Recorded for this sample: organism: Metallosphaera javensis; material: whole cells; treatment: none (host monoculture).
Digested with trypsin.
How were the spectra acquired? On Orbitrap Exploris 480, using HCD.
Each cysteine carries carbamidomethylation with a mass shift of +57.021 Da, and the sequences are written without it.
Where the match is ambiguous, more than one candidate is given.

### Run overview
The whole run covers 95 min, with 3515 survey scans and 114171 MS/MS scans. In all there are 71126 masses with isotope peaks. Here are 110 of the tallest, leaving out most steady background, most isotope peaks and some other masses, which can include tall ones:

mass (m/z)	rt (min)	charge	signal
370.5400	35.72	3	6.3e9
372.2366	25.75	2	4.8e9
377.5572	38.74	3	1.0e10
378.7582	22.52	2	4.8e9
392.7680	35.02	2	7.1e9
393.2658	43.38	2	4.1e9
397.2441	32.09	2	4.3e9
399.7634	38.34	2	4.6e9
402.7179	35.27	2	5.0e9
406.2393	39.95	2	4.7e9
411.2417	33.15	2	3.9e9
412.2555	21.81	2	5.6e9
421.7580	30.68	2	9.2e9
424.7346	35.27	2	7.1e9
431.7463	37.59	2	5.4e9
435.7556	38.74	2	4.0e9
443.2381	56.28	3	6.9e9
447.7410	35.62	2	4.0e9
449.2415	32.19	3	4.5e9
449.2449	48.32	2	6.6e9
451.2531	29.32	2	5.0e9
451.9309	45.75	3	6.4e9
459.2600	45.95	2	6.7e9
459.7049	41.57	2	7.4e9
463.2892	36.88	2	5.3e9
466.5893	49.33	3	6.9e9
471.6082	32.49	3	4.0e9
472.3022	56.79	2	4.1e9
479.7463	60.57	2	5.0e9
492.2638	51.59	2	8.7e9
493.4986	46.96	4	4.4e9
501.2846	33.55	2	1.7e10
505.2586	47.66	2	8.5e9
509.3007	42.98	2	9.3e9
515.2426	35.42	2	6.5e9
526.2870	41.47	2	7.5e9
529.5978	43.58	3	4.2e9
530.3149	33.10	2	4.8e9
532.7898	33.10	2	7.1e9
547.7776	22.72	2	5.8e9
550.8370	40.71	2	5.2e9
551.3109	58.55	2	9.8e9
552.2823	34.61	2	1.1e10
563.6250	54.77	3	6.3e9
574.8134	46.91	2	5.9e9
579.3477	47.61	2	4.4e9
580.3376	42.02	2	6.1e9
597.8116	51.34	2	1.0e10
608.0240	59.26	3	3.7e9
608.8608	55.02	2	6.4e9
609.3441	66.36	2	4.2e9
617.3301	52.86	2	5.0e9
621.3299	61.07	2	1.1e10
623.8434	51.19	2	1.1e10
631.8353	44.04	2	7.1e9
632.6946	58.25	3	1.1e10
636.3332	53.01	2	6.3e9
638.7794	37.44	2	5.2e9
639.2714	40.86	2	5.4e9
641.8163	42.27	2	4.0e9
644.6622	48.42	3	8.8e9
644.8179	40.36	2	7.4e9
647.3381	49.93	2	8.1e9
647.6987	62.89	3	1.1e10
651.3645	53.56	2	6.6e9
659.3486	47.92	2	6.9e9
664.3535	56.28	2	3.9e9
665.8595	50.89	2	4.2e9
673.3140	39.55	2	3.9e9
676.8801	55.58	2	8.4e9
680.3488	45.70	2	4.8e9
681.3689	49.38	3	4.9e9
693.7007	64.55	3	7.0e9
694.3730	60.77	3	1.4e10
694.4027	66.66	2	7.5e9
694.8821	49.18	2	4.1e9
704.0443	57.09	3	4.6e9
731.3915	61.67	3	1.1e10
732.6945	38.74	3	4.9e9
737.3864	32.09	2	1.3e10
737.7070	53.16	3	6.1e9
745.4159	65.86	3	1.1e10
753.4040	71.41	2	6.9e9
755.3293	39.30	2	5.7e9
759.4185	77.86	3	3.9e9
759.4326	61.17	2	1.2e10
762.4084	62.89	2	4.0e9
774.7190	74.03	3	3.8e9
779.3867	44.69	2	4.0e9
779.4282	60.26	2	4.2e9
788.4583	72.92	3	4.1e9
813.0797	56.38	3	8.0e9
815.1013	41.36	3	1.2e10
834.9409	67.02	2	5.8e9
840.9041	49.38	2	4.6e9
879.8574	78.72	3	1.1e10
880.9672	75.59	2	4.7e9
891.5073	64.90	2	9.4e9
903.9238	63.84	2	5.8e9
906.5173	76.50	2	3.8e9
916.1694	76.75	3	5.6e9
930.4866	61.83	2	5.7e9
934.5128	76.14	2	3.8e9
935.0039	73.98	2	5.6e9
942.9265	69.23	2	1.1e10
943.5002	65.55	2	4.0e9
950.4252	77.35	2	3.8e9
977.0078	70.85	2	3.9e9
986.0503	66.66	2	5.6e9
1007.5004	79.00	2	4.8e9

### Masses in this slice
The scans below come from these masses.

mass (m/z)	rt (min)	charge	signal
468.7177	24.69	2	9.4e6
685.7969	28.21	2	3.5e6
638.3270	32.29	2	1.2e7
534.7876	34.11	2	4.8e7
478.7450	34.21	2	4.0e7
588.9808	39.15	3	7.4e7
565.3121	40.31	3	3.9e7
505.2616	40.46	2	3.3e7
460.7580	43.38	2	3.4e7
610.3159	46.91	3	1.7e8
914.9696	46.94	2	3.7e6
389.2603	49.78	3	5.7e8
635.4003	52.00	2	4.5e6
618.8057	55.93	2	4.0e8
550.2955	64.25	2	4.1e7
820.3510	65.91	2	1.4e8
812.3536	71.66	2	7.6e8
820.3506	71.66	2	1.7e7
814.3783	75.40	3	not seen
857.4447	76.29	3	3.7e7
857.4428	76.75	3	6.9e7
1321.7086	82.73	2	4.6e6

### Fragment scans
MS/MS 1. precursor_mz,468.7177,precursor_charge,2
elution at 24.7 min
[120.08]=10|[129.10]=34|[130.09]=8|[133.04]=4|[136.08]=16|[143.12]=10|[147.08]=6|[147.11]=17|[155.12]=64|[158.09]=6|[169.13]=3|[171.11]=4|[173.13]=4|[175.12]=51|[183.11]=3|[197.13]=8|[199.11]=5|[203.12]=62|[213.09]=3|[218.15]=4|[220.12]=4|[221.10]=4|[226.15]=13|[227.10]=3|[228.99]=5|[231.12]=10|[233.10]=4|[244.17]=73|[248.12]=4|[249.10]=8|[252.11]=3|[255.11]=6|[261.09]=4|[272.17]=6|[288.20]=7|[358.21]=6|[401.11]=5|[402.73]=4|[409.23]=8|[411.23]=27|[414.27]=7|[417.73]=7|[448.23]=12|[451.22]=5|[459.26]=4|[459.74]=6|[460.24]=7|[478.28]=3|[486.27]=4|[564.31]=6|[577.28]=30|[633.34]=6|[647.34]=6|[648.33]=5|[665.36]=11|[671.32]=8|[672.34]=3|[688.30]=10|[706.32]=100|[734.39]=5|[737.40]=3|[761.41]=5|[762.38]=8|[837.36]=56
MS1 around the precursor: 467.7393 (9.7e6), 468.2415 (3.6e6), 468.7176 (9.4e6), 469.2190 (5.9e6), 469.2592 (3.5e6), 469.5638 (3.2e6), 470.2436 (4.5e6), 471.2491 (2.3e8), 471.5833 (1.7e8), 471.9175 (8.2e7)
Ions assigned: {"y1 +R": 175.12, "y2 +L": 288.20, "y3 +C": 448.23, "y4 +E": 577.28, "y5 +E": 706.32, "y6 +M": 837.36, "b2 +VM": 231.12, "y1-NH3": 158.09, "y5-H2O": 688.30, "a2": 203.12, "imm(C(cam))": 133.04}
Likeliest peptide: VMEECLR
How sure: 0.99

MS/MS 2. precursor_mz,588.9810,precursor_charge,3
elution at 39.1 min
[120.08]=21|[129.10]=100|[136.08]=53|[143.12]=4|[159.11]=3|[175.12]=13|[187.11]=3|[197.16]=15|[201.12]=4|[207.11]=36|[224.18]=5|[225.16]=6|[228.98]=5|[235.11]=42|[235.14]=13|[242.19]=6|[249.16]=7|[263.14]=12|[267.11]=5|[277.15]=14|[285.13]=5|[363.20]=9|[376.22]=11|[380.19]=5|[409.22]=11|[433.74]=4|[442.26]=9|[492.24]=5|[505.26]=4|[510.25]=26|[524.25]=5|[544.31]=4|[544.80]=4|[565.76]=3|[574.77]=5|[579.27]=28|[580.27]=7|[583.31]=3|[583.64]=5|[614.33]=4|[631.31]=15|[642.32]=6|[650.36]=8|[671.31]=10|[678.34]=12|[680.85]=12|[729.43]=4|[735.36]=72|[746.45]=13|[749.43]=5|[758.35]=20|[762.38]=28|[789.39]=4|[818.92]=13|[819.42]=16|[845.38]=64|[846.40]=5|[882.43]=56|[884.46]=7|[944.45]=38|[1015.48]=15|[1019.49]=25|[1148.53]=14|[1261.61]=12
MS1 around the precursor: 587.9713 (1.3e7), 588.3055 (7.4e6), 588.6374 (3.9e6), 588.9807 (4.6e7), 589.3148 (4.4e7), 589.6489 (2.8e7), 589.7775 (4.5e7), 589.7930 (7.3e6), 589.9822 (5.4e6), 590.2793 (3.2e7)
Ions assigned: {"y1 +R": 175.12, "y3 +ST": 363.20, "y4 +E": 492.24, "y5 +S": 579.27, "y6 +V": 678.34, "y7 +G": 735.36, "y8 +F": 882.43, "y9 +H": 1019.49, "y9 2+": 510.25, "y10 +E": 1148.53, "y10 2+": 574.77, "y11 +L": 1261.61, "y11 2+": 631.31, "y12 2+ +V": 680.85, "y13 2+ +Y": 762.38, "y14 2+ +L": 818.92, "b2 +KL": 242.19, "b6": 746.45, "b7 2+ +H": 442.26, "y10-H2O 2+": 565.76, "b2-H2O": 224.18, "b2-NH3": 225.16, "b7-NH3 2+": 433.74, "prec-NH3 3+": 583.31, "int. VS-CO": 159.11, "int. VS": 187.11, "int. YV-CO": 235.14, "int. LY-CO": 249.16, "int. YV": 263.14, "int. EH": 267.11, "int. LY": 277.15, "int. HF": 285.13, "int. LYV": 376.22, "int. LEH": 380.19, "imm(F)": 120.08, "imm(Y)": 136.08, "prec-NH3 3+ iso1": 583.64, "y14 2+ iso1": 819.42}
Likeliest peptide: KLYVLEHFGVSESTR
How sure: 0.99
Likely co-fragmented peptide: YAVSSFDYAR (2+), giving b2 235.11, y3 409.22, y4 524.25, y5 671.31, y6 758.35, y7 845.38, y8 944.45, y9 1015.48

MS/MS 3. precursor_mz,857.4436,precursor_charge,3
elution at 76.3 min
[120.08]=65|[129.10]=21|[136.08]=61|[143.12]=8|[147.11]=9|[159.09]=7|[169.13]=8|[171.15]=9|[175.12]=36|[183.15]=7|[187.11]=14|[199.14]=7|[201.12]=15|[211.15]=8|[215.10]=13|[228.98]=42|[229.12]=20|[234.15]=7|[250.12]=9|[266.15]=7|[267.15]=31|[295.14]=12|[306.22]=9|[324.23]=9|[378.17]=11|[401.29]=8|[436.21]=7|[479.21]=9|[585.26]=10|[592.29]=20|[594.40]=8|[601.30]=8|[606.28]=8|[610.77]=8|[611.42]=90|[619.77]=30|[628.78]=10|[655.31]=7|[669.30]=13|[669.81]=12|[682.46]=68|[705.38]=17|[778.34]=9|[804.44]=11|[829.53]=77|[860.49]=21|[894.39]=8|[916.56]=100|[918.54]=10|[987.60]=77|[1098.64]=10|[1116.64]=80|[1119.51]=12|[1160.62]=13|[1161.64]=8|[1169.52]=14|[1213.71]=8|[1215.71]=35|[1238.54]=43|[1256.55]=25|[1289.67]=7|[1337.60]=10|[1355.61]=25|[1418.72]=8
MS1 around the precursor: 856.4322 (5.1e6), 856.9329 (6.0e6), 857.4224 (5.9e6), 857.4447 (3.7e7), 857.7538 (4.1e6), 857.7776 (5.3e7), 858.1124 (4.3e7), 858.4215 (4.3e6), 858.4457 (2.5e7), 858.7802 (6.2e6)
Ions assigned: {"y1 +R": 175.12, "y3 +LI": 401.29, "y5 +PI": 611.42, "y5 2+": 306.22, "y6 +A": 682.46, "y7 +F": 829.53, "y8 +S": 916.56, "y9 +A": 987.60, "y10 +E": 1116.64, "y11 +V": 1215.71, "b2 +VD": 215.10, "b3 +Y": 378.17, "b4 +T": 479.21, "b8": 894.39, "b11 +GFA": 1169.52, "b11 2+": 585.26, "b12 +S": 1256.55, "b12 2+": 628.78, "b13 +V": 1355.61, "y5-NH3": 594.40, "y10-H2O": 1098.64, "b12-H2O": 1238.54, "b12-H2O 2+": 619.77, "b13-H2O": 1337.60, "b13-H2O 2+": 669.30, "a2": 187.11, "int. VV-CO": 171.15, "int. PI-CO": 183.15, "int. VV": 199.14, "int. VE-CO": 201.12, "int. PI": 211.15, "int. VE": 229.12, "int. PIL": 324.23, "imm(F)": 120.08, "imm(Y)": 136.08}
Likeliest peptide: VDYTGDKN[Deamidated]GFASVVEASFAPILIR
How sure: 0.95

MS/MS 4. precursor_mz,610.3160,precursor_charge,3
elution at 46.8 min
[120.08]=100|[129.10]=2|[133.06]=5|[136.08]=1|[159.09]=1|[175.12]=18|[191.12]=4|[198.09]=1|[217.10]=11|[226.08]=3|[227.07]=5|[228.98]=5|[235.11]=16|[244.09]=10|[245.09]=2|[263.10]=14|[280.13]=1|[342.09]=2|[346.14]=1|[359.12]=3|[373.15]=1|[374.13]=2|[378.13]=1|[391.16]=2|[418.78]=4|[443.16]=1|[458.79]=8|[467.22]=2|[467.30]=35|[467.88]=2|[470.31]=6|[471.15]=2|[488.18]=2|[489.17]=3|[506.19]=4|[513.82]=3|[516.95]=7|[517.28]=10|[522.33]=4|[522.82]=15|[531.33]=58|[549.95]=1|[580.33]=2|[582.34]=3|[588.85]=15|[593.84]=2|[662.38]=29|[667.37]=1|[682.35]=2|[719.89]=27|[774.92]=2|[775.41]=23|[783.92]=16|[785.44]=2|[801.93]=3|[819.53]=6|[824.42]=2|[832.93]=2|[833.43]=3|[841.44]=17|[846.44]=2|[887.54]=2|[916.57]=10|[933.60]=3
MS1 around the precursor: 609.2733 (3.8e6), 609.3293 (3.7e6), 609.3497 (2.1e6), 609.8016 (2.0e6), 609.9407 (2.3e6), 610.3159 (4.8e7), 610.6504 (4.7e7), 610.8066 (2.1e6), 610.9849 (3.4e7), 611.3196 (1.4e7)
Ions assigned: {"y1 +R": 175.12, "y4 +PVV": 470.31, "y7 2+ +PLR": 418.78, "y8 +P": 933.60, "y8 2+": 467.30, "y9 2+ +Q": 531.33, "y10 2+ +D": 588.85, "y11 2+ +F": 662.38, "y12 2+ +D": 719.89, "y13 2+ +Q": 783.92, "y14 2+ +D": 841.44, "b2 +FD": 263.10, "b3 +Q": 391.16, "b4 +D": 506.19, "y7-NH3": 819.53, "y8-NH3": 916.57, "y8-NH3 2+": 458.79, "y9-NH3 2+": 522.82, "y10-NH3 2+": 580.33, "y13-H2O 2+": 774.92, "y13-NH3 2+": 775.41, "y14-NH3 2+": 832.93, "b2-H2O": 245.09, "b3-H2O": 373.15, "b3-NH3": 374.13, "b4-H2O": 488.18, "b4-NH3": 489.17, "a2": 235.11, "int. DQ": 244.09, "int. DQD": 359.12, "int. DFD": 378.13, "imm(F)": 120.08, "y14-NH3 2+ iso1": 833.43}
Likeliest peptide: FDQDFDQPPLRPVVR
How sure: 0.99

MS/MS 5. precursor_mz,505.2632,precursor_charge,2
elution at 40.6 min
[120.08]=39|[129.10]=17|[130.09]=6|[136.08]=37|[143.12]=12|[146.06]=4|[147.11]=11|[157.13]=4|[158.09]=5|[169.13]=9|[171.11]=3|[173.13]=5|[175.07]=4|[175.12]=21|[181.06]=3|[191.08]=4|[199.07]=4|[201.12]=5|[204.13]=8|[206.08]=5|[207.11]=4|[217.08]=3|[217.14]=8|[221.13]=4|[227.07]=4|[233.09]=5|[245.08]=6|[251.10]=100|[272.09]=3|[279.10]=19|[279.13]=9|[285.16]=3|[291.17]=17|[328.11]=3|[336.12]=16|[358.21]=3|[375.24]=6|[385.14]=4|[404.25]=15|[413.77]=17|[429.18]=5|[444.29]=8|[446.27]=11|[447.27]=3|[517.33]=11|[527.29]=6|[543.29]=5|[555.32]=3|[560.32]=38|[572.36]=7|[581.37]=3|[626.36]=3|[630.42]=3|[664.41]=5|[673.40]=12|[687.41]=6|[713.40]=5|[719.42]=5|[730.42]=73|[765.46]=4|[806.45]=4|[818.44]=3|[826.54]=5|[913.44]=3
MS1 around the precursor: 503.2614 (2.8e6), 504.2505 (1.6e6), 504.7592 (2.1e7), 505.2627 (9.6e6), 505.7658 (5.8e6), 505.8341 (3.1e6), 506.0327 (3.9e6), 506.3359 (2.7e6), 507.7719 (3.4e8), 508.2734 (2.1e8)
Ions assigned: {"y1 +K": 147.11, "y2 +G": 204.13, "y3 +S": 291.17, "y4 +L": 404.25, "y5 +I": 517.33, "y6 +F": 664.41, "y7 +T": 765.46, "b2 +ED": 245.08, "y1-H2O": 129.10, "y1-NH3": 130.09, "b2-H2O": 227.07, "b3-H2O": 328.11, "a2": 217.08, "imm(F)": 120.08}
Likeliest peptide: EDTFILSGK
How sure: 0.99
Likely co-fragmented peptide: DYGLNASLR (2+), giving y1 175.12, b2 279.10, b3 336.12, y3 375.24, y4 446.27, y5 560.32, y6 673.40, y7 730.42

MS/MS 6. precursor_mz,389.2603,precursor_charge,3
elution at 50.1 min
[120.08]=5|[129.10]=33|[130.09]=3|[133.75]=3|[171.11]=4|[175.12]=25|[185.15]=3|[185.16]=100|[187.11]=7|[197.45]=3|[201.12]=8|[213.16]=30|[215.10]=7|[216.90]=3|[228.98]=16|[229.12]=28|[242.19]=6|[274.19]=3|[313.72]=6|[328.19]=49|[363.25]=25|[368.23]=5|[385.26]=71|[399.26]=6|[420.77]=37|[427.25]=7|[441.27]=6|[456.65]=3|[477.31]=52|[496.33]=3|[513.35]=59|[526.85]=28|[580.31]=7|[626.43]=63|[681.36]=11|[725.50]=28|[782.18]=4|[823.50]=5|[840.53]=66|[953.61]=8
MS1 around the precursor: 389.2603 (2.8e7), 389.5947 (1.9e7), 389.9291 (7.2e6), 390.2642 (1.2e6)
Ions assigned: {"y1 +R": 175.12, "y3 +PI": 385.26, "y4 +K": 513.35, "y5 +L": 626.43, "y5 2+": 313.72, "y6 +V": 725.50, "y6 2+": 363.25, "y7 +D": 840.53, "y7 2+": 420.77, "y8 +L": 953.61, "y8 2+": 477.31, "y9 2+ +V": 526.85, "b2 +IV": 213.16, "b4 +LD": 441.27, "b9 2+": 496.33, "y3-NH3": 368.23, "y7-NH3": 823.50, "a2": 185.16, "int. DV-CO": 187.11, "int. LD-CO": 201.12, "int. DV": 215.10, "int. LD": 229.12, "int. LK": 242.19, "int. VLD": 328.19, "int. VLDV": 427.25}
Likeliest peptide: IVLDVLKPIR
How sure: 0.70
Alternatives: LVLDVLKPIR - 0.25
These differ only by I and L, which have the same mass.

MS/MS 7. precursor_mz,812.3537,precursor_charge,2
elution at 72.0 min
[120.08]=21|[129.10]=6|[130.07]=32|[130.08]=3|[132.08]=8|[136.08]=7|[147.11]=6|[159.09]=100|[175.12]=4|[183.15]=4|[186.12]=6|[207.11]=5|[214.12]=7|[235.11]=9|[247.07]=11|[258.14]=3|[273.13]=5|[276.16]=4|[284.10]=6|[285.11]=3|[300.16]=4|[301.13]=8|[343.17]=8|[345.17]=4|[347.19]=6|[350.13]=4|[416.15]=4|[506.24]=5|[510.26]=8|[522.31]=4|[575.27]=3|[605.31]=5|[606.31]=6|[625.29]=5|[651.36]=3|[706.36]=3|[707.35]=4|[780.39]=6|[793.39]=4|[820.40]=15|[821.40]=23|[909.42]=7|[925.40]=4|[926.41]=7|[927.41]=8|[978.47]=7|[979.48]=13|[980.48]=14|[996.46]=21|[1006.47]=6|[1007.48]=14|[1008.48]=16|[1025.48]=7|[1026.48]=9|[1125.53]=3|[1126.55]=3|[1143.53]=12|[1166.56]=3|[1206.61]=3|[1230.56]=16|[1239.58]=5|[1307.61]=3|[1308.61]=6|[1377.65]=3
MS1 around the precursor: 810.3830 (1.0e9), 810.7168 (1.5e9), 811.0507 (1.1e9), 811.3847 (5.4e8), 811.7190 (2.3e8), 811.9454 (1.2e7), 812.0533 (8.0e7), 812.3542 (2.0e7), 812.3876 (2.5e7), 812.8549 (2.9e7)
Ions assigned: {"y1 +R": 175.12, "y4 +SLF": 522.31, "y6 +EE": 780.39, "y7 +E": 909.42, "y8 +S": 996.46, "y9 +F": 1143.53, "y10 +S": 1230.56, "y11 +F": 1377.65, "b2 +MD": 247.07, "y9-H2O": 1125.53, "imm(F)": 120.08}
Likeliest peptide: MDFSFSEEESLFR
How sure: 0.99

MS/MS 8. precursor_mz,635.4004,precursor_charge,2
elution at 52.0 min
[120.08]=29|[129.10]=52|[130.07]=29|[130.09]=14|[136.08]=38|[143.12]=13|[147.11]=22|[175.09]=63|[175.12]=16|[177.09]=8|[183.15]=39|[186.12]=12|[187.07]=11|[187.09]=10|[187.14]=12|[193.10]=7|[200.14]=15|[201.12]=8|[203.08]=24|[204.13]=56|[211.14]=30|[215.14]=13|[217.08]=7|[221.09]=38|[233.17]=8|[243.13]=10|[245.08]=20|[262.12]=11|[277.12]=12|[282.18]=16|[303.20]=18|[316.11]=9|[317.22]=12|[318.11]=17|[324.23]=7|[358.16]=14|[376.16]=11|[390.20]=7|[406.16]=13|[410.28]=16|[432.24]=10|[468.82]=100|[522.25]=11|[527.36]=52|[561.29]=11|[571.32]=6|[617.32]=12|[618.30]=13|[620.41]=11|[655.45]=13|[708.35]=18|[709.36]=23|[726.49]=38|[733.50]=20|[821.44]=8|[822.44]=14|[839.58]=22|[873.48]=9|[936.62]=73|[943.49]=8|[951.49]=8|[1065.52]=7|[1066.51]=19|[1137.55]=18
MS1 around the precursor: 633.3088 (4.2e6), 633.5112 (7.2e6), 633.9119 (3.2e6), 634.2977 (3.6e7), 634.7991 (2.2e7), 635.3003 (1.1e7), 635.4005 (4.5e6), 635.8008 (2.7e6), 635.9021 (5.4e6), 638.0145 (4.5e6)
Ions assigned: {"y1 +K": 147.11, "y2 +G": 204.13, "y3 +I": 317.22, "y5 +PI": 527.36, "y6 +K": 655.45, "y7 +A": 726.49, "y8 +L": 839.58, "y9 +P": 936.62, "y9 2+": 468.82, "b2 +YG": 221.09, "y1-H2O": 129.10, "y1-NH3": 130.09, "y2-H2O": 186.12, "a2": 193.10, "int. PLA": 282.18, "int. IPL": 324.23, "int. PLAK": 410.28, "int. PLAKPI": 620.41, "imm(Y)": 136.08}
Likeliest peptide: YGIPLAKPIIGK
How sure: 0.99

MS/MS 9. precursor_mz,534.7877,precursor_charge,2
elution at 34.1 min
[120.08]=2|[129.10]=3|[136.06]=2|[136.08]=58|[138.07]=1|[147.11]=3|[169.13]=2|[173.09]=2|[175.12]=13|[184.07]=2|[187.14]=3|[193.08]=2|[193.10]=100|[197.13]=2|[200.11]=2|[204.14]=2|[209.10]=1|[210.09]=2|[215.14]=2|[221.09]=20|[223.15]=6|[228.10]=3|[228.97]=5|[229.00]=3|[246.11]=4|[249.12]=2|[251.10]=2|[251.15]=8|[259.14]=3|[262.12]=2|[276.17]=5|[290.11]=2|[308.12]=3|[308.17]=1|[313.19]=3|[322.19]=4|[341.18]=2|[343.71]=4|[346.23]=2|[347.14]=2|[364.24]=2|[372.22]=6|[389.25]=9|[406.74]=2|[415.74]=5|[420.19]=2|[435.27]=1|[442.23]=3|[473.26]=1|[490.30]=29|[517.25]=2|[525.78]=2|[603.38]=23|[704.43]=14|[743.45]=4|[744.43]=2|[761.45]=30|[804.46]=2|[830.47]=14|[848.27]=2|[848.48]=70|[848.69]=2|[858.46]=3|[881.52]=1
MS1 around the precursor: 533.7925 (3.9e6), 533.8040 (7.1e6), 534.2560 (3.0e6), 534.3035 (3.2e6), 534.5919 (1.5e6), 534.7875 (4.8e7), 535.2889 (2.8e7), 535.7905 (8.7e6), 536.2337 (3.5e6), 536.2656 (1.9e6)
Ions assigned: {"y1 +R": 175.12, "y2 +T": 276.17, "y3 +L": 389.25, "y4 +T": 490.30, "y5 +L": 603.38, "y6 +T": 704.43, "y7 +G": 761.45, "y8 +S": 848.48, "b2 +GY": 221.09, "b3 +S": 308.12, "y2-NH3": 259.14, "y3-NH3": 372.22, "y6-H2O 2+": 343.71, "y7-H2O": 743.45, "y7-NH3": 744.43, "y8-H2O": 830.47, "y8-H2O 2+": 415.74, "b3-H2O": 290.11, "b4-H2O": 347.14, "a2": 193.10, "prec-H2O 2+": 525.78, "int. TL-CO": 187.14, "int. TL-H2O": 197.13, "int. TL": 215.14, "int. SGT-H2O": 228.10, "int. SGT": 246.11, "int. YS": 251.10, "imm(Y)": 136.08}
Likeliest peptide: GYSGTLTLTR
How sure: 0.99

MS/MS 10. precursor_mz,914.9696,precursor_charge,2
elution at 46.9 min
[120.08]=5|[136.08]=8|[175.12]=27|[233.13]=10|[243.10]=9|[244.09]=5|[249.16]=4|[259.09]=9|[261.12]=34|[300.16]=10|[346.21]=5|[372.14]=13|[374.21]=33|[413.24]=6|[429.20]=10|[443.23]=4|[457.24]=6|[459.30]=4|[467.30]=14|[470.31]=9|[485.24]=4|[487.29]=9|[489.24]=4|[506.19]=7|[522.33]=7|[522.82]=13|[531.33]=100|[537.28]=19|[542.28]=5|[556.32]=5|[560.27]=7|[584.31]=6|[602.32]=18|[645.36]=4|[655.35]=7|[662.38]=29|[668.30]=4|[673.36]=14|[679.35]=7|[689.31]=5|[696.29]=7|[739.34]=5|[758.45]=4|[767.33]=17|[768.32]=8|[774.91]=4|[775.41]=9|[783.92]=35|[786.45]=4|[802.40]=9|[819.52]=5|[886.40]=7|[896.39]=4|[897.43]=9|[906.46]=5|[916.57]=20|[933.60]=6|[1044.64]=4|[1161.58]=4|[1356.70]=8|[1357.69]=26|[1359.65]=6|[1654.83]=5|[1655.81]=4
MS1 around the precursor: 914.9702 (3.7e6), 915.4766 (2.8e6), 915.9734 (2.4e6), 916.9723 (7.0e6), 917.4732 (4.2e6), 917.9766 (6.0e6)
The same neutral mass as scan 4, in a different charge state and at about the same time. Recurring here: that scan's b4, y1, y4, y8, y8 2+, y9 2+, y11 2+ and y13 2+.
Ions assigned: {"y1 +R": 175.12, "y4 +PVV": 470.31, "y8": 933.60, "y8 2+": 467.30, "y9 2+ +Q": 531.33, "y11 2+ +FD": 662.38, "y13 2+ +QD": 783.92, "b4": 506.19, "b14": 1654.83, "y7-NH3": 819.52, "y8-NH3": 916.57, "y9-NH3 2+": 522.82, "y13-H2O 2+": 774.91, "y13-NH3 2+": 775.41, "prec-NH3 2+": 906.46, "int. DQ": 244.09, "imm(F)": 120.08}
Likeliest peptide: FDQDFDQPPLRPVVR
How sure: 0.90

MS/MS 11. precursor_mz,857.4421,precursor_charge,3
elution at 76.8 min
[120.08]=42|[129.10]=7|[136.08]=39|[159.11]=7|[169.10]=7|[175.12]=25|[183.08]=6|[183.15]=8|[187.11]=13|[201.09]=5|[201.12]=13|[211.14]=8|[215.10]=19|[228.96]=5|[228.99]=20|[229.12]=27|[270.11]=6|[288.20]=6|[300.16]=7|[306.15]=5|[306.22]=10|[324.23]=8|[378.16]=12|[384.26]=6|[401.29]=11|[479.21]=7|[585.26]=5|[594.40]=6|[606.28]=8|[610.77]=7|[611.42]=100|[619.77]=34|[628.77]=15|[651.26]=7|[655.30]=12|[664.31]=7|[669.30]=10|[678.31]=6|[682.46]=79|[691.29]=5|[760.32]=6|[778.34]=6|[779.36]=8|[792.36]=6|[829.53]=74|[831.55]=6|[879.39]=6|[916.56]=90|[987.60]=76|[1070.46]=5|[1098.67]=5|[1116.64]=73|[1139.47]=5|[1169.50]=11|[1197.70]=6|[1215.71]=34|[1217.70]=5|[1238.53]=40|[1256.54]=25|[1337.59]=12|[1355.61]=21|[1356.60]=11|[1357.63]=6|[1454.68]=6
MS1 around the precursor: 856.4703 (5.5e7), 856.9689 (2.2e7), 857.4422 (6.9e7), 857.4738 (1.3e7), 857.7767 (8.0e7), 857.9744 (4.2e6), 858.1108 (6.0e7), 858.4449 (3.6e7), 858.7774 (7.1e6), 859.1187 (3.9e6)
Same precursor as scan 3 and at about the same time. The peaks in common include scan 3's y5, y5 2+, y6, y7, y8, y9, y10 and y11.
Ions assigned: {"y1 +R": 175.12, "y2 +I": 288.20, "y3 +L": 401.29, "y5 +PI": 611.42, "y5 2+": 306.22, "y6 +A": 682.46, "y7 +F": 829.53, "y8 +S": 916.56, "y9 +A": 987.60, "y10 +E": 1116.64, "y11 +V": 1215.71, "b2 +VD": 215.10, "b3 +Y": 378.16, "b4 +T": 479.21, "b6 +GD": 651.26, "b7 +K": 779.36, "b11": 1169.50, "b11 2+": 585.26, "b12 +S": 1256.54, "b12 2+": 628.77, "b13 +V": 1355.61, "b13 2+": 678.31, "b14 +V": 1454.68, "b15 2+ +E": 792.36, "y3-NH3": 384.26, "y5-NH3": 594.40, "y11-H2O": 1197.70, "b12-H2O": 1238.53, "b12-H2O 2+": 619.77, "b13-H2O": 1337.59, "b13-H2O 2+": 669.30, "a2": 187.11, "int. AP": 169.10, "int. EA-H2O": 183.08, "int. PI-CO": 183.15, "int. EA": 201.09, "int. VE-CO": 201.12, "int. PI": 211.14, "int. VE": 229.12, "int. VEA": 300.16, "int. FAS": 306.15, "int. PIL": 324.23, "imm(F)": 120.08, "imm(Y)": 136.08}
Likeliest peptide: VDYTGDKN[Deamidated]GFASVVEASFAPILIR
How sure: 0.95

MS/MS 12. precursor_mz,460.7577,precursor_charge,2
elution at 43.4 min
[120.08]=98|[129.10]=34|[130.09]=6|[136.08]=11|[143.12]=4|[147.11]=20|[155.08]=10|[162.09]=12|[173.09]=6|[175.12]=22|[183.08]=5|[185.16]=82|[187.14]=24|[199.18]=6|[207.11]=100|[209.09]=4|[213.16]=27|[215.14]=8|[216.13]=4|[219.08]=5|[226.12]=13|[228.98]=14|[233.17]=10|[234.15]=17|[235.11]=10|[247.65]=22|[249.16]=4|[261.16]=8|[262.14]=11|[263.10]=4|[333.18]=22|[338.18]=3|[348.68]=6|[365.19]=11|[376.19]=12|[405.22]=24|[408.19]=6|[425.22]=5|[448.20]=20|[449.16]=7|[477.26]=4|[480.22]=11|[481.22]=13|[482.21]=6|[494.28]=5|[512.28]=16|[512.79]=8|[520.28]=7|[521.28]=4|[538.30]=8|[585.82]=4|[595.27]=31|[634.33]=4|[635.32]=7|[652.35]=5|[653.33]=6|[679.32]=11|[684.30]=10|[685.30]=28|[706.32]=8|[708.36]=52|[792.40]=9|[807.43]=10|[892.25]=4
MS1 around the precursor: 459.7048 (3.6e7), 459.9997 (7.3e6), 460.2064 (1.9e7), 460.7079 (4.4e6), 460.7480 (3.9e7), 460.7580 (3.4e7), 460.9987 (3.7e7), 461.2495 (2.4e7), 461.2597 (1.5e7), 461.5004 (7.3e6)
Ions assigned: {"y1 +K": 147.11, "y2 +D": 262.14, "y3 +A": 333.18, "y4 +D": 448.20, "y5 +F": 595.27, "y6 +I": 708.36, "y7 +V": 807.43, "b2 +LV": 213.16, "y1-H2O": 129.10, "y1-NH3": 130.09, "a2": 185.16, "int. IFD": 376.19, "imm(F)": 120.08}
Likeliest peptide: LVIFDADK
How sure: 0.99

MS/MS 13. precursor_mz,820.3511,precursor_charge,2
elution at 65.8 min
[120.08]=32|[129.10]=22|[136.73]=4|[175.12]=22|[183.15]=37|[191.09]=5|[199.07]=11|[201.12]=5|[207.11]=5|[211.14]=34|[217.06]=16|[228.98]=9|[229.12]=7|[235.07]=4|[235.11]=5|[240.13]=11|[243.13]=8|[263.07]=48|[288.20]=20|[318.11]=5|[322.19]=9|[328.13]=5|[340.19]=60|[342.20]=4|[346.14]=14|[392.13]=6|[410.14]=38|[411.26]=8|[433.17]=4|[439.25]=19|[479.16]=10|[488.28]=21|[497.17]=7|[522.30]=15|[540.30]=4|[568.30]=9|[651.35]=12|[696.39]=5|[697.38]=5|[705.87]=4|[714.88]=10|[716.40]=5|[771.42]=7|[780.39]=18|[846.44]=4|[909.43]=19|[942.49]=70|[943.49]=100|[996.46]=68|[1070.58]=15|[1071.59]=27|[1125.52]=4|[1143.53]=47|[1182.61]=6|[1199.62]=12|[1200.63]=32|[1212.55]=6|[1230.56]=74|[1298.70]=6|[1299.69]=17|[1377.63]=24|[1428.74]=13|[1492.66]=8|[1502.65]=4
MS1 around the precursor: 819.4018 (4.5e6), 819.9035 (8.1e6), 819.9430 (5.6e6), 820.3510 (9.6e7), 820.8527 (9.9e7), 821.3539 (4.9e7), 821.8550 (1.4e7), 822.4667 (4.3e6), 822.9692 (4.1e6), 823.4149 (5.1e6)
Relative to scan 7, this peptide measures about 15.99 Da heavier. The peaks in common include that scan's y1, y4, y6, y7, y8, y9, y10 and y11. Shifted by that mass: scan 7's b2 to 263.07.
Ions assigned: {"y1 +R": 175.12, "y2 +F": 322.19, "y4 +SL": 522.30, "y5 +E": 651.35, "y6 +E": 780.39, "y7 +E": 909.43, "y8 +S": 996.46, "y9 +F": 1143.53, "y10 +S": 1230.56, "y11 +F": 1377.63, "y12 +D": 1492.66, "b2 +M[Oxidation]D": 263.07, "b3 +F": 410.14, "b4 +S": 497.17, "y9-H2O": 1125.52, "y10-H2O": 1212.55, "b2-CH4SO": 199.07, "b3-CH4SO": 346.14, "b3-H2O": 392.13, "b4-CH4SO": 433.17, "b4-H2O": 479.16, "a2": 235.07, "int. SL": 201.12, "int. FS-CO": 207.11, "int. FS": 235.11, "imm(F)": 120.08}
Likeliest peptide: M[Oxidation]DFSFSEEESLFR
How sure: 0.99

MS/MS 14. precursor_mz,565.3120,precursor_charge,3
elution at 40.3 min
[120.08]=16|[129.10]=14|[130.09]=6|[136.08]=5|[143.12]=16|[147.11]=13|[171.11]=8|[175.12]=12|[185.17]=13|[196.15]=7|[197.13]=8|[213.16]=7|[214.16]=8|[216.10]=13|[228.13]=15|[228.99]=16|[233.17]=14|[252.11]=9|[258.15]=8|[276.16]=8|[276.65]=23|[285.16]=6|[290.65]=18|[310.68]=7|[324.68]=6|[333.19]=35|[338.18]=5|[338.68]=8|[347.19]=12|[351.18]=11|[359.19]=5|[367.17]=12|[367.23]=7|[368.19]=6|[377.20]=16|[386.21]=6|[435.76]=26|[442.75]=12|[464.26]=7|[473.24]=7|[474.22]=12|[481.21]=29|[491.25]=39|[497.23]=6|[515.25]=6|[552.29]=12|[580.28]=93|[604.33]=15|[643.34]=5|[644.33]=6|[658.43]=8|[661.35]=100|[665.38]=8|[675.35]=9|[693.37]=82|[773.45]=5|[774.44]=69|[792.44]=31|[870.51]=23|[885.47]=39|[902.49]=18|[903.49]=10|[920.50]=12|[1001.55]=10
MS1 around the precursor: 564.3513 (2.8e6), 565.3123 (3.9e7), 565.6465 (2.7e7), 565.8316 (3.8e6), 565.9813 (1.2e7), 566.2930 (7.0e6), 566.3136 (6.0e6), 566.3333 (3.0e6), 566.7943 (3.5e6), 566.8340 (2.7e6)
Ions assigned: {"y1 +K": 147.11, "y2 +E": 276.16, "y3 +T": 377.20, "y4 +N": 491.25, "y5 +I": 604.33, "y6 +G": 661.35, "y7 +L": 774.44, "y8 +Q": 902.49, "y9 +V": 1001.55, "b3 +TQH": 367.17, "b4 +N": 481.21, "b5 +V": 580.28, "b5 2+": 290.65, "b6 +L": 693.37, "b6 2+": 347.19, "b7 +V": 792.44, "b8 +Q": 920.50, "y1-H2O": 129.10, "y1-NH3": 130.09, "y2-H2O": 258.15, "y3-H2O": 359.19, "y4-H2O": 473.24, "y4-NH3": 474.22, "y6-H2O": 643.34, "y6-NH3": 644.33, "y8-NH3": 885.47, "y8-H2O 2+": 442.75, "b6-H2O": 675.35, "b6-H2O 2+": 338.18, "b6-NH3 2+": 338.68, "a5": 552.29, "int. LG-CO": 143.12, "int. LG": 171.11, "int. VL-CO": 185.17, "int. VL": 213.16, "int. NT": 216.10, "int. VQ": 228.13, "int. HN": 252.11, "int. GIN": 285.16, "int. HNV": 351.18, "int. GINT": 386.21, "int. HNVL": 464.26}
Likeliest peptide: TQHNVLVQLGINTEK
How sure: 0.99

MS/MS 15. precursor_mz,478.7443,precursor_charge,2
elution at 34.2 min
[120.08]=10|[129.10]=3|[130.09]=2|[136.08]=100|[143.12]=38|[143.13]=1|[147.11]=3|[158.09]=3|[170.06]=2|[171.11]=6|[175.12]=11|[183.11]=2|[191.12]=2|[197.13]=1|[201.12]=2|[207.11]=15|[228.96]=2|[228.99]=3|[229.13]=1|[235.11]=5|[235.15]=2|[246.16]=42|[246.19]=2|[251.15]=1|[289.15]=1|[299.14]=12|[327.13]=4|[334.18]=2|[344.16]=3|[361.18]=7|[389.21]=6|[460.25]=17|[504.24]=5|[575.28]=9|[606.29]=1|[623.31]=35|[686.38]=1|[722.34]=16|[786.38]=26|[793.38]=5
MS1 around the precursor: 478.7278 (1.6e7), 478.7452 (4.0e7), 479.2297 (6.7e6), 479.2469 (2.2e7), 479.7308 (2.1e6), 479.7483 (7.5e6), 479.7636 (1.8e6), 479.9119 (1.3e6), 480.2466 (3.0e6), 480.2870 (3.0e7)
Ions assigned: {"y1 +R": 175.12, "y2 +A": 246.16, "y3 +D": 361.18, "y4 +V": 460.25, "y5 +Y": 623.31, "y6 +Y": 786.38, "b2 +GL": 171.11, "b3 +Y": 334.18, "y1-NH3": 158.09, "y2-NH3": 229.13, "y3-NH3": 344.16, "y5-NH3": 606.29, "a2": 143.12, "int. YY-CO": 299.14, "int. YY": 327.13, "imm(Y)": 136.08}
Likeliest peptide: GLYYVDAR
How sure: 0.95

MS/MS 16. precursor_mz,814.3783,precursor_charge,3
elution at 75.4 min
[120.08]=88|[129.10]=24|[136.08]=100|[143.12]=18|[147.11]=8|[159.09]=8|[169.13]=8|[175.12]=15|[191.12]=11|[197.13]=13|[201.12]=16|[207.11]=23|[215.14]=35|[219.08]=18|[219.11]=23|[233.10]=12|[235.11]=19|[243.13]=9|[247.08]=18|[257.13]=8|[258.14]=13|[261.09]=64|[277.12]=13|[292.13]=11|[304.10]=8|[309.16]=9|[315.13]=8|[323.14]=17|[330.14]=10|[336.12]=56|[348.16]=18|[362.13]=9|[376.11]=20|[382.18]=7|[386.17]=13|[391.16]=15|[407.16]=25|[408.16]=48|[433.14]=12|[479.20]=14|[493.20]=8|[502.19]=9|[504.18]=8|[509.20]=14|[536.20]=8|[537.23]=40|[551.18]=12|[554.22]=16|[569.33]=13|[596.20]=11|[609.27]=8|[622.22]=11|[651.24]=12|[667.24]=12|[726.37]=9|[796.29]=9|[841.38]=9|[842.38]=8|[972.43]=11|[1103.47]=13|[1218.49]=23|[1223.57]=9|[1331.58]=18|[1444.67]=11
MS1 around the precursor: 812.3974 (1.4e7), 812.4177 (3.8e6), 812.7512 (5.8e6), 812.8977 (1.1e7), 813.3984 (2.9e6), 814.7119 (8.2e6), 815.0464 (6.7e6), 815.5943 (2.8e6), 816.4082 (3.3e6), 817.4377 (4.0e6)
Ions assigned: {"y1 +R": 175.12, "y5": 726.37, "y6 +D": 841.38, "y7 +M": 972.43, "y8 +M": 1103.47, "y9 2+ +N": 609.27, "b2 +EL": 243.13, "y13-NH3 2+": 842.38, "a2": 215.14, "imm(F)": 120.08, "imm(Y)": 136.08}
Likeliest peptide: ELSFTYQELLNMMDMEYKR
How sure: 0.85
Alternatives: none of these - 0.15

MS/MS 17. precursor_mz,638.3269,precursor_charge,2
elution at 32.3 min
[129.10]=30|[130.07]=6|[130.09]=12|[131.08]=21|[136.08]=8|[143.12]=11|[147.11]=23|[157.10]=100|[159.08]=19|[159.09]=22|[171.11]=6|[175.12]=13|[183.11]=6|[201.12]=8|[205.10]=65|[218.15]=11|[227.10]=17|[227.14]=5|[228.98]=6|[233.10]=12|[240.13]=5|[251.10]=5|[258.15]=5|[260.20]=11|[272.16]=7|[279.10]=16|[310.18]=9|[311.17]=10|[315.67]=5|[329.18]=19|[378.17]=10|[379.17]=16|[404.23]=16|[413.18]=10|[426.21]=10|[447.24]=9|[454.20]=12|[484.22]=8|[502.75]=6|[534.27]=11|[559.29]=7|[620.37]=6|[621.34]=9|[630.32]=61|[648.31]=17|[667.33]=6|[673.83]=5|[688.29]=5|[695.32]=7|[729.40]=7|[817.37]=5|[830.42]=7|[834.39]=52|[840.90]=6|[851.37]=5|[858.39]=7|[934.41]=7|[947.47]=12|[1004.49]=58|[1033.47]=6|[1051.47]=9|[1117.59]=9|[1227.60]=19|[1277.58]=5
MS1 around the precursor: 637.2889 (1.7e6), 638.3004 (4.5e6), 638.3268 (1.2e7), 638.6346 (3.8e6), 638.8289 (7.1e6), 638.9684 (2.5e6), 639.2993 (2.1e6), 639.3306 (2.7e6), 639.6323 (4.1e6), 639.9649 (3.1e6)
Ions assigned: {"y1 +K": 147.11, "y2 +Y": 310.18, "y3 +H": 447.24, "y4 +S": 534.27, "y5 +N": 648.31, "y6 +W": 834.39, "y7 +I": 947.47, "y8 +G": 1004.49, "y8 2+": 502.75, "y9 +I": 1117.59, "y9 2+": 559.29, "b2 +SA": 159.08, "b3 +I": 272.16, "b4 +G": 329.18, "y1-H2O": 129.10, "y1-NH3": 130.09, "y6-NH3": 817.37, "b4-H2O": 311.17, "a2": 131.08, "imm(Y)": 136.08, "imm(W)": 159.09}
Likeliest peptide: SAIGIWNSHYK
How sure: 0.99
Likely co-fragmented peptide: TMSTQHPDNATVPEWAK (3+), giving y2 218.15, b2 233.10, y3 404.23, y5 630.32, y6 729.40, y11 1227.60

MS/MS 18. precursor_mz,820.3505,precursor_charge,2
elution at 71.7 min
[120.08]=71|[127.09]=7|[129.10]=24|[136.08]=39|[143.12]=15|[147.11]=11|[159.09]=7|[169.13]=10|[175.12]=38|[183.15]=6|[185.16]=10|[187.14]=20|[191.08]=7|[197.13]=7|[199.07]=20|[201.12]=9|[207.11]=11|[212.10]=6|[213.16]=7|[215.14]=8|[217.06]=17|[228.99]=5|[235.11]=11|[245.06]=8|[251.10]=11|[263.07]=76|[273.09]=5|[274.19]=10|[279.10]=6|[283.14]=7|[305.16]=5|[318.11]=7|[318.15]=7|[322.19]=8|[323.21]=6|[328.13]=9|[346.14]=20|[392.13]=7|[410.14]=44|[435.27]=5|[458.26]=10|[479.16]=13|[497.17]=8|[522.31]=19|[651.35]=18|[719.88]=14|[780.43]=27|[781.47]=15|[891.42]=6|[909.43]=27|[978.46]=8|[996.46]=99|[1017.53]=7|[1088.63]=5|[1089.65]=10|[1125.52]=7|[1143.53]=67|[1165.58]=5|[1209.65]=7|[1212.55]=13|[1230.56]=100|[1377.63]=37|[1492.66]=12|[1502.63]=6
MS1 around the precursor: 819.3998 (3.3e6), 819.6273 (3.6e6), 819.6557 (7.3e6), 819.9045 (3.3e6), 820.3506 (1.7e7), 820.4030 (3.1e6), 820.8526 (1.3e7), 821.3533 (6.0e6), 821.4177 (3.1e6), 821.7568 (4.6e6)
The same precursor as scan 13, but 6 min later. The peaks in common include that scan's y4, y5, y7, y8, y9, y10, y11 and y12.
Ions assigned: {"y1 +R": 175.12, "y2 +F": 322.19, "y3 +L": 435.27, "y4 +S": 522.31, "y5 +E": 651.35, "y7 +EE": 909.43, "y8 +S": 996.46, "y9 +F": 1143.53, "y10 +S": 1230.56, "y11 +F": 1377.63, "y12 +D": 1492.66, "b2 +M[Oxidation]D": 263.07, "b3 +F": 410.14, "b4 +S": 497.17, "y2-NH3": 305.16, "y7-H2O": 891.42, "y8-H2O": 978.46, "y9-H2O": 1125.52, "y10-H2O": 1212.55, "b2-CH4SO": 199.07, "b2-H2O": 245.06, "b3-CH4SO": 346.14, "b3-H2O": 392.13, "b4-H2O": 479.16, "int. SL": 201.12, "int. FS-CO": 207.11, "int. FS": 235.11, "imm(F)": 120.08}
Likeliest peptide: M[Oxidation]DFSFSEEESLFR
How sure: 0.99

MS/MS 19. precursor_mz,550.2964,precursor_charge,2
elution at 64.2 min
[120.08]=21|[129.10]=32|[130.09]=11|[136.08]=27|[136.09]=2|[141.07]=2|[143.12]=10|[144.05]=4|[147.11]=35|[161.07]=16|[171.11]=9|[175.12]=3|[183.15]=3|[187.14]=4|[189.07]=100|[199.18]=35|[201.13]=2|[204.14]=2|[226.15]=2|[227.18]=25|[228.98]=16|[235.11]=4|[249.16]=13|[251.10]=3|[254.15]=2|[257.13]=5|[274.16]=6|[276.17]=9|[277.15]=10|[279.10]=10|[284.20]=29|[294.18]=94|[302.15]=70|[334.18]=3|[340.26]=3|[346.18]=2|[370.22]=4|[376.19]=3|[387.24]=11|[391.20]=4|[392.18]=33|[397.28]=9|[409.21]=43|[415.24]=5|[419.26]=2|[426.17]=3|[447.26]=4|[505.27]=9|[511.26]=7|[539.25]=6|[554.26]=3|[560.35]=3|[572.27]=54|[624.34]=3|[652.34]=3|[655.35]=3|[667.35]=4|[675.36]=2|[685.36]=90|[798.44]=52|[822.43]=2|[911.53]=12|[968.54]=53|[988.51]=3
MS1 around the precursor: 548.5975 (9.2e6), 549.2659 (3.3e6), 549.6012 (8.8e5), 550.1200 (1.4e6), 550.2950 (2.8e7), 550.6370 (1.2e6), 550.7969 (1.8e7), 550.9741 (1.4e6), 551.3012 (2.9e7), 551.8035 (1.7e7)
Ions assigned: {"y1 +K": 147.11, "y2 +F": 294.18, "y3 +D": 409.21, "y4 +Y": 572.27, "y5 +L": 685.36, "y6 +I": 798.44, "y7 +L": 911.53, "y8 +G": 968.54, "b2 +MG": 189.07, "b3 +L": 302.15, "b4 +I": 415.24, "y1-H2O": 129.10, "y1-NH3": 130.09, "y2-H2O": 276.17, "y2-NH3": 277.15, "y3-H2O": 391.20, "y3-NH3": 392.18, "y4-H2O": 554.26, "y5-H2O": 667.35, "y5-H2O 2+": 334.18, "y7-H2O 2+": 447.26, "a2": 161.07, "a3": 274.16, "a4": 387.24, "int. GL-CO": 143.12, "int. GL": 171.11, "int. LI-CO": 199.18, "int. LI": 227.18, "int. YD-CO": 251.10, "int. YD": 279.10, "int. GLI": 284.20, "int. LIL": 340.26, "int. GLIL": 397.28, "int. YDF": 426.17, "int. ILYD": 505.27, "int. LYDF": 539.25, "imm(F)": 120.08, "imm(Y)": 136.08}
Likeliest peptide: MGLILYDFK
How sure: 0.99

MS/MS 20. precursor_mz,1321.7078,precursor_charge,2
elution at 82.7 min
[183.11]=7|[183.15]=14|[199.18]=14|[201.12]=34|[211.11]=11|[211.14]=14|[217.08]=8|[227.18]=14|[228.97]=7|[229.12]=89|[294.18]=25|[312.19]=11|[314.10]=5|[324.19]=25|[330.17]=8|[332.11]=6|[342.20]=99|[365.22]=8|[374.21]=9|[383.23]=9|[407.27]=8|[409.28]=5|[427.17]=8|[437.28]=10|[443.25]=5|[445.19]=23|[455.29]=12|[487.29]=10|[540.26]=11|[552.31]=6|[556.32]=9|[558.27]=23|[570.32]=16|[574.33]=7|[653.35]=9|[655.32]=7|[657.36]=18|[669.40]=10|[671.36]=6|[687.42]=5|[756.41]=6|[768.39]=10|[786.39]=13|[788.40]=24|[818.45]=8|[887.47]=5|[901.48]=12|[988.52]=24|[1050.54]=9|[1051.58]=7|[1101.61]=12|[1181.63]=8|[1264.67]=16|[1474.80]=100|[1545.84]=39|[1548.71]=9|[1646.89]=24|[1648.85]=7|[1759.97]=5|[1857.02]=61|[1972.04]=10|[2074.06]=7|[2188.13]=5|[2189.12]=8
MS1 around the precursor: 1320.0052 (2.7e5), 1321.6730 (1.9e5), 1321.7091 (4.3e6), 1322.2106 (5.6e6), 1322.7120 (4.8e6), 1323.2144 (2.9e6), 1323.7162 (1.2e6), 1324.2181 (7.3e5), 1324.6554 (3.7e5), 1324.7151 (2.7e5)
Ions assigned: {"y2 +FK": 294.18, "y3 +I": 407.27, "y5 +SY": 657.36, "y6 +M": 788.40, "y7 +I": 901.48, "y8 +S": 988.52, "y9 +L": 1101.61, "y10 +Y": 1264.67, "y12 +PI": 1474.80, "y13 +A": 1545.84, "y14 +T": 1646.89, "y15 +L": 1759.97, "y16 +P": 1857.02, "y17 +D": 1972.04, "y19 +DT": 2188.13, "b2 +EV": 229.12, "b3 +L": 342.20, "b4 +L": 455.29, "b6 +DT": 671.36, "b7 +D": 786.39, "b2-H2O": 211.11, "b3-H2O": 324.19, "b4-H2O": 437.28, "b5-H2O": 552.31, "b6-H2O": 653.35, "a2": 201.12, "int. PL-CO": 183.15, "int. LL-CO": 199.18, "int. PL": 211.14, "int. DT": 217.08, "int. LL": 227.18, "int. PLT": 312.19, "int. DTD-H2O": 314.10, "int. LDT": 330.17, "int. DTD": 332.11, "int. PIY": 374.21, "int. LLDT": 443.25, "int. LDTD": 445.19, "int. PIYL": 487.29, "int. PIYLS": 574.33, "y19 iso1": 2189.12}
Likeliest peptide: EVLLDTDPLTAPIYLSIMSYIFK
How sure: 0.99

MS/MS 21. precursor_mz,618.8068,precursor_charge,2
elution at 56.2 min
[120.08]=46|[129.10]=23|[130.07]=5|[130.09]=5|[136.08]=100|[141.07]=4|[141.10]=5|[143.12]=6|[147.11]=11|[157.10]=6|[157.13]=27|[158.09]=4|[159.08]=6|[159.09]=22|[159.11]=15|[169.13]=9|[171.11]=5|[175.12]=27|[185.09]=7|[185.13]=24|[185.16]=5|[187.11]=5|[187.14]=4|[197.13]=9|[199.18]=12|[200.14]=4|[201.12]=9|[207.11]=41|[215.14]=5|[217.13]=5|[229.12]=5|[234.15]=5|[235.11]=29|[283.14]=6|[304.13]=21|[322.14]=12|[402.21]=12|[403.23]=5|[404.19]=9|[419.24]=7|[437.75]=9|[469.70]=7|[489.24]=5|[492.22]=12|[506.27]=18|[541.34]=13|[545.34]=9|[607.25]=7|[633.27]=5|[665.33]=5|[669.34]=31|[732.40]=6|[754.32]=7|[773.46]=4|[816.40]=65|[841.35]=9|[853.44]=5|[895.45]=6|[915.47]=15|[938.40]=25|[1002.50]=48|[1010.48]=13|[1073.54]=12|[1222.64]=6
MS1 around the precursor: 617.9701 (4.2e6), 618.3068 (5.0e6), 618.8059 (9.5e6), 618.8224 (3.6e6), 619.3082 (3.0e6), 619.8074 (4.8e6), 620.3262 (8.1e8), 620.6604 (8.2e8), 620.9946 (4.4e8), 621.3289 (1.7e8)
Ions assigned: {"y1 +R": 175.12, "y3 +PF": 419.24, "y4 +S": 506.27, "y5 +Y": 669.34, "y6 +F": 816.40, "y7 +V": 915.47, "y8 +S": 1002.50, "y9 +A": 1073.54, "b2 +YA": 235.11, "b3 +S": 322.14, "y1-NH3": 158.09, "y3-NH3": 402.21, "y4-NH3": 489.24, "b3-H2O": 304.13, "a2": 207.11, "int. AS-H2O": 141.07, "int. SP-CO": 157.10, "int. AS": 159.08, "int. SV-CO": 159.11, "int. SP": 185.09, "int. SV": 187.11, "imm(F)": 120.08, "imm(Y)": 136.08}
Likeliest peptide: YASVFYSPFR
How sure: 0.99

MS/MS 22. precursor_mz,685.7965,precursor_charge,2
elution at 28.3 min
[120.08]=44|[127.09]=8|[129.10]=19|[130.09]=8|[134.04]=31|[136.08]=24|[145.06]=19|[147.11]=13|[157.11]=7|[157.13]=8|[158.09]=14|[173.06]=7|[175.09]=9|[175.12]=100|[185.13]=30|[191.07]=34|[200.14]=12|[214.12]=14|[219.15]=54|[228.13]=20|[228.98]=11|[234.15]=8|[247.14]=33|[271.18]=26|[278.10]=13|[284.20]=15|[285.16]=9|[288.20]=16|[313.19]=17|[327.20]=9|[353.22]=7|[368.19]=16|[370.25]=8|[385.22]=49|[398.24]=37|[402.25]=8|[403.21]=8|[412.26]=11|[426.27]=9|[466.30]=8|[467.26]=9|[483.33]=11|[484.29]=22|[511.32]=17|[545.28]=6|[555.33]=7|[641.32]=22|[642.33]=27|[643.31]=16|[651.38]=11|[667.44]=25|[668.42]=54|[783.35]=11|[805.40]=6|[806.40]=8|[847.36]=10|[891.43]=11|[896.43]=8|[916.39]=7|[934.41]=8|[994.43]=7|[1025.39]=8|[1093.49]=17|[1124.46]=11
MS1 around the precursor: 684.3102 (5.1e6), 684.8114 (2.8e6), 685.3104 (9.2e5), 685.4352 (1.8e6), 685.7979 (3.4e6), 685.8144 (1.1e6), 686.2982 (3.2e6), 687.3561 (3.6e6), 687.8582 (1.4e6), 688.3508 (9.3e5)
Ions assigned: {"y1 +D": 134.04, "y2 +G": 191.07, "y3 +S": 278.10, "y10": 1025.39, "y11 +V": 1124.46, "b2 +VF": 247.14, "b8": 891.43, "b10 +SD": 1093.49, "y2-H2O": 173.06, "a2": 219.15, "imm(F)": 120.08, "imm(Y)": 136.08}
Likeliest peptide: VFVTHSGYSDSGD
How sure: 0.99

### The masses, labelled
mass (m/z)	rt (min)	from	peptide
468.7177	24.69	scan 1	VMEECLR
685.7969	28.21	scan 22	VFVTHSGYSDSGD
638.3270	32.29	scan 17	SAIGIWNSHYK
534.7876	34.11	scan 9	GYSGTLTLTR
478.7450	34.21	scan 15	GLYYVDAR
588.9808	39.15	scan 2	KLYVLEHFGVSESTR
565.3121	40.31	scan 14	TQHNVLVQLGINTEK
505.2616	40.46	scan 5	EDTFILSGK
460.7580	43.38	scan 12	LVIFDADK
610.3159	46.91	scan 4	FDQDFDQPPLRPVVR
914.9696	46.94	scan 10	FDQDFDQPPLRPVVR
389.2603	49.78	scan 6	IVLDVLKPIR (I or L uncertain)
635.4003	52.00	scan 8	YGIPLAKPIIGK
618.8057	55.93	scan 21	YASVFYSPFR
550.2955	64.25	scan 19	MGLILYDFK
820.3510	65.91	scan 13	M[Oxidation]DFSFSEEESLFR
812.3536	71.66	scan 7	MDFSFSEEESLFR
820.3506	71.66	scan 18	M[Oxidation]DFSFSEEESLFR
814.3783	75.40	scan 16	ELSFTYQELLNMMDMEYKR
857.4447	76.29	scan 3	VDYTGDKN[Deamidated]GFASVVEASFAPILIR
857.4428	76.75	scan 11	VDYTGDKN[Deamidated]GFASVVEASFAPILIR
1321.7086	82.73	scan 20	EVLLDTDPLTAPIYLSIMSYIFK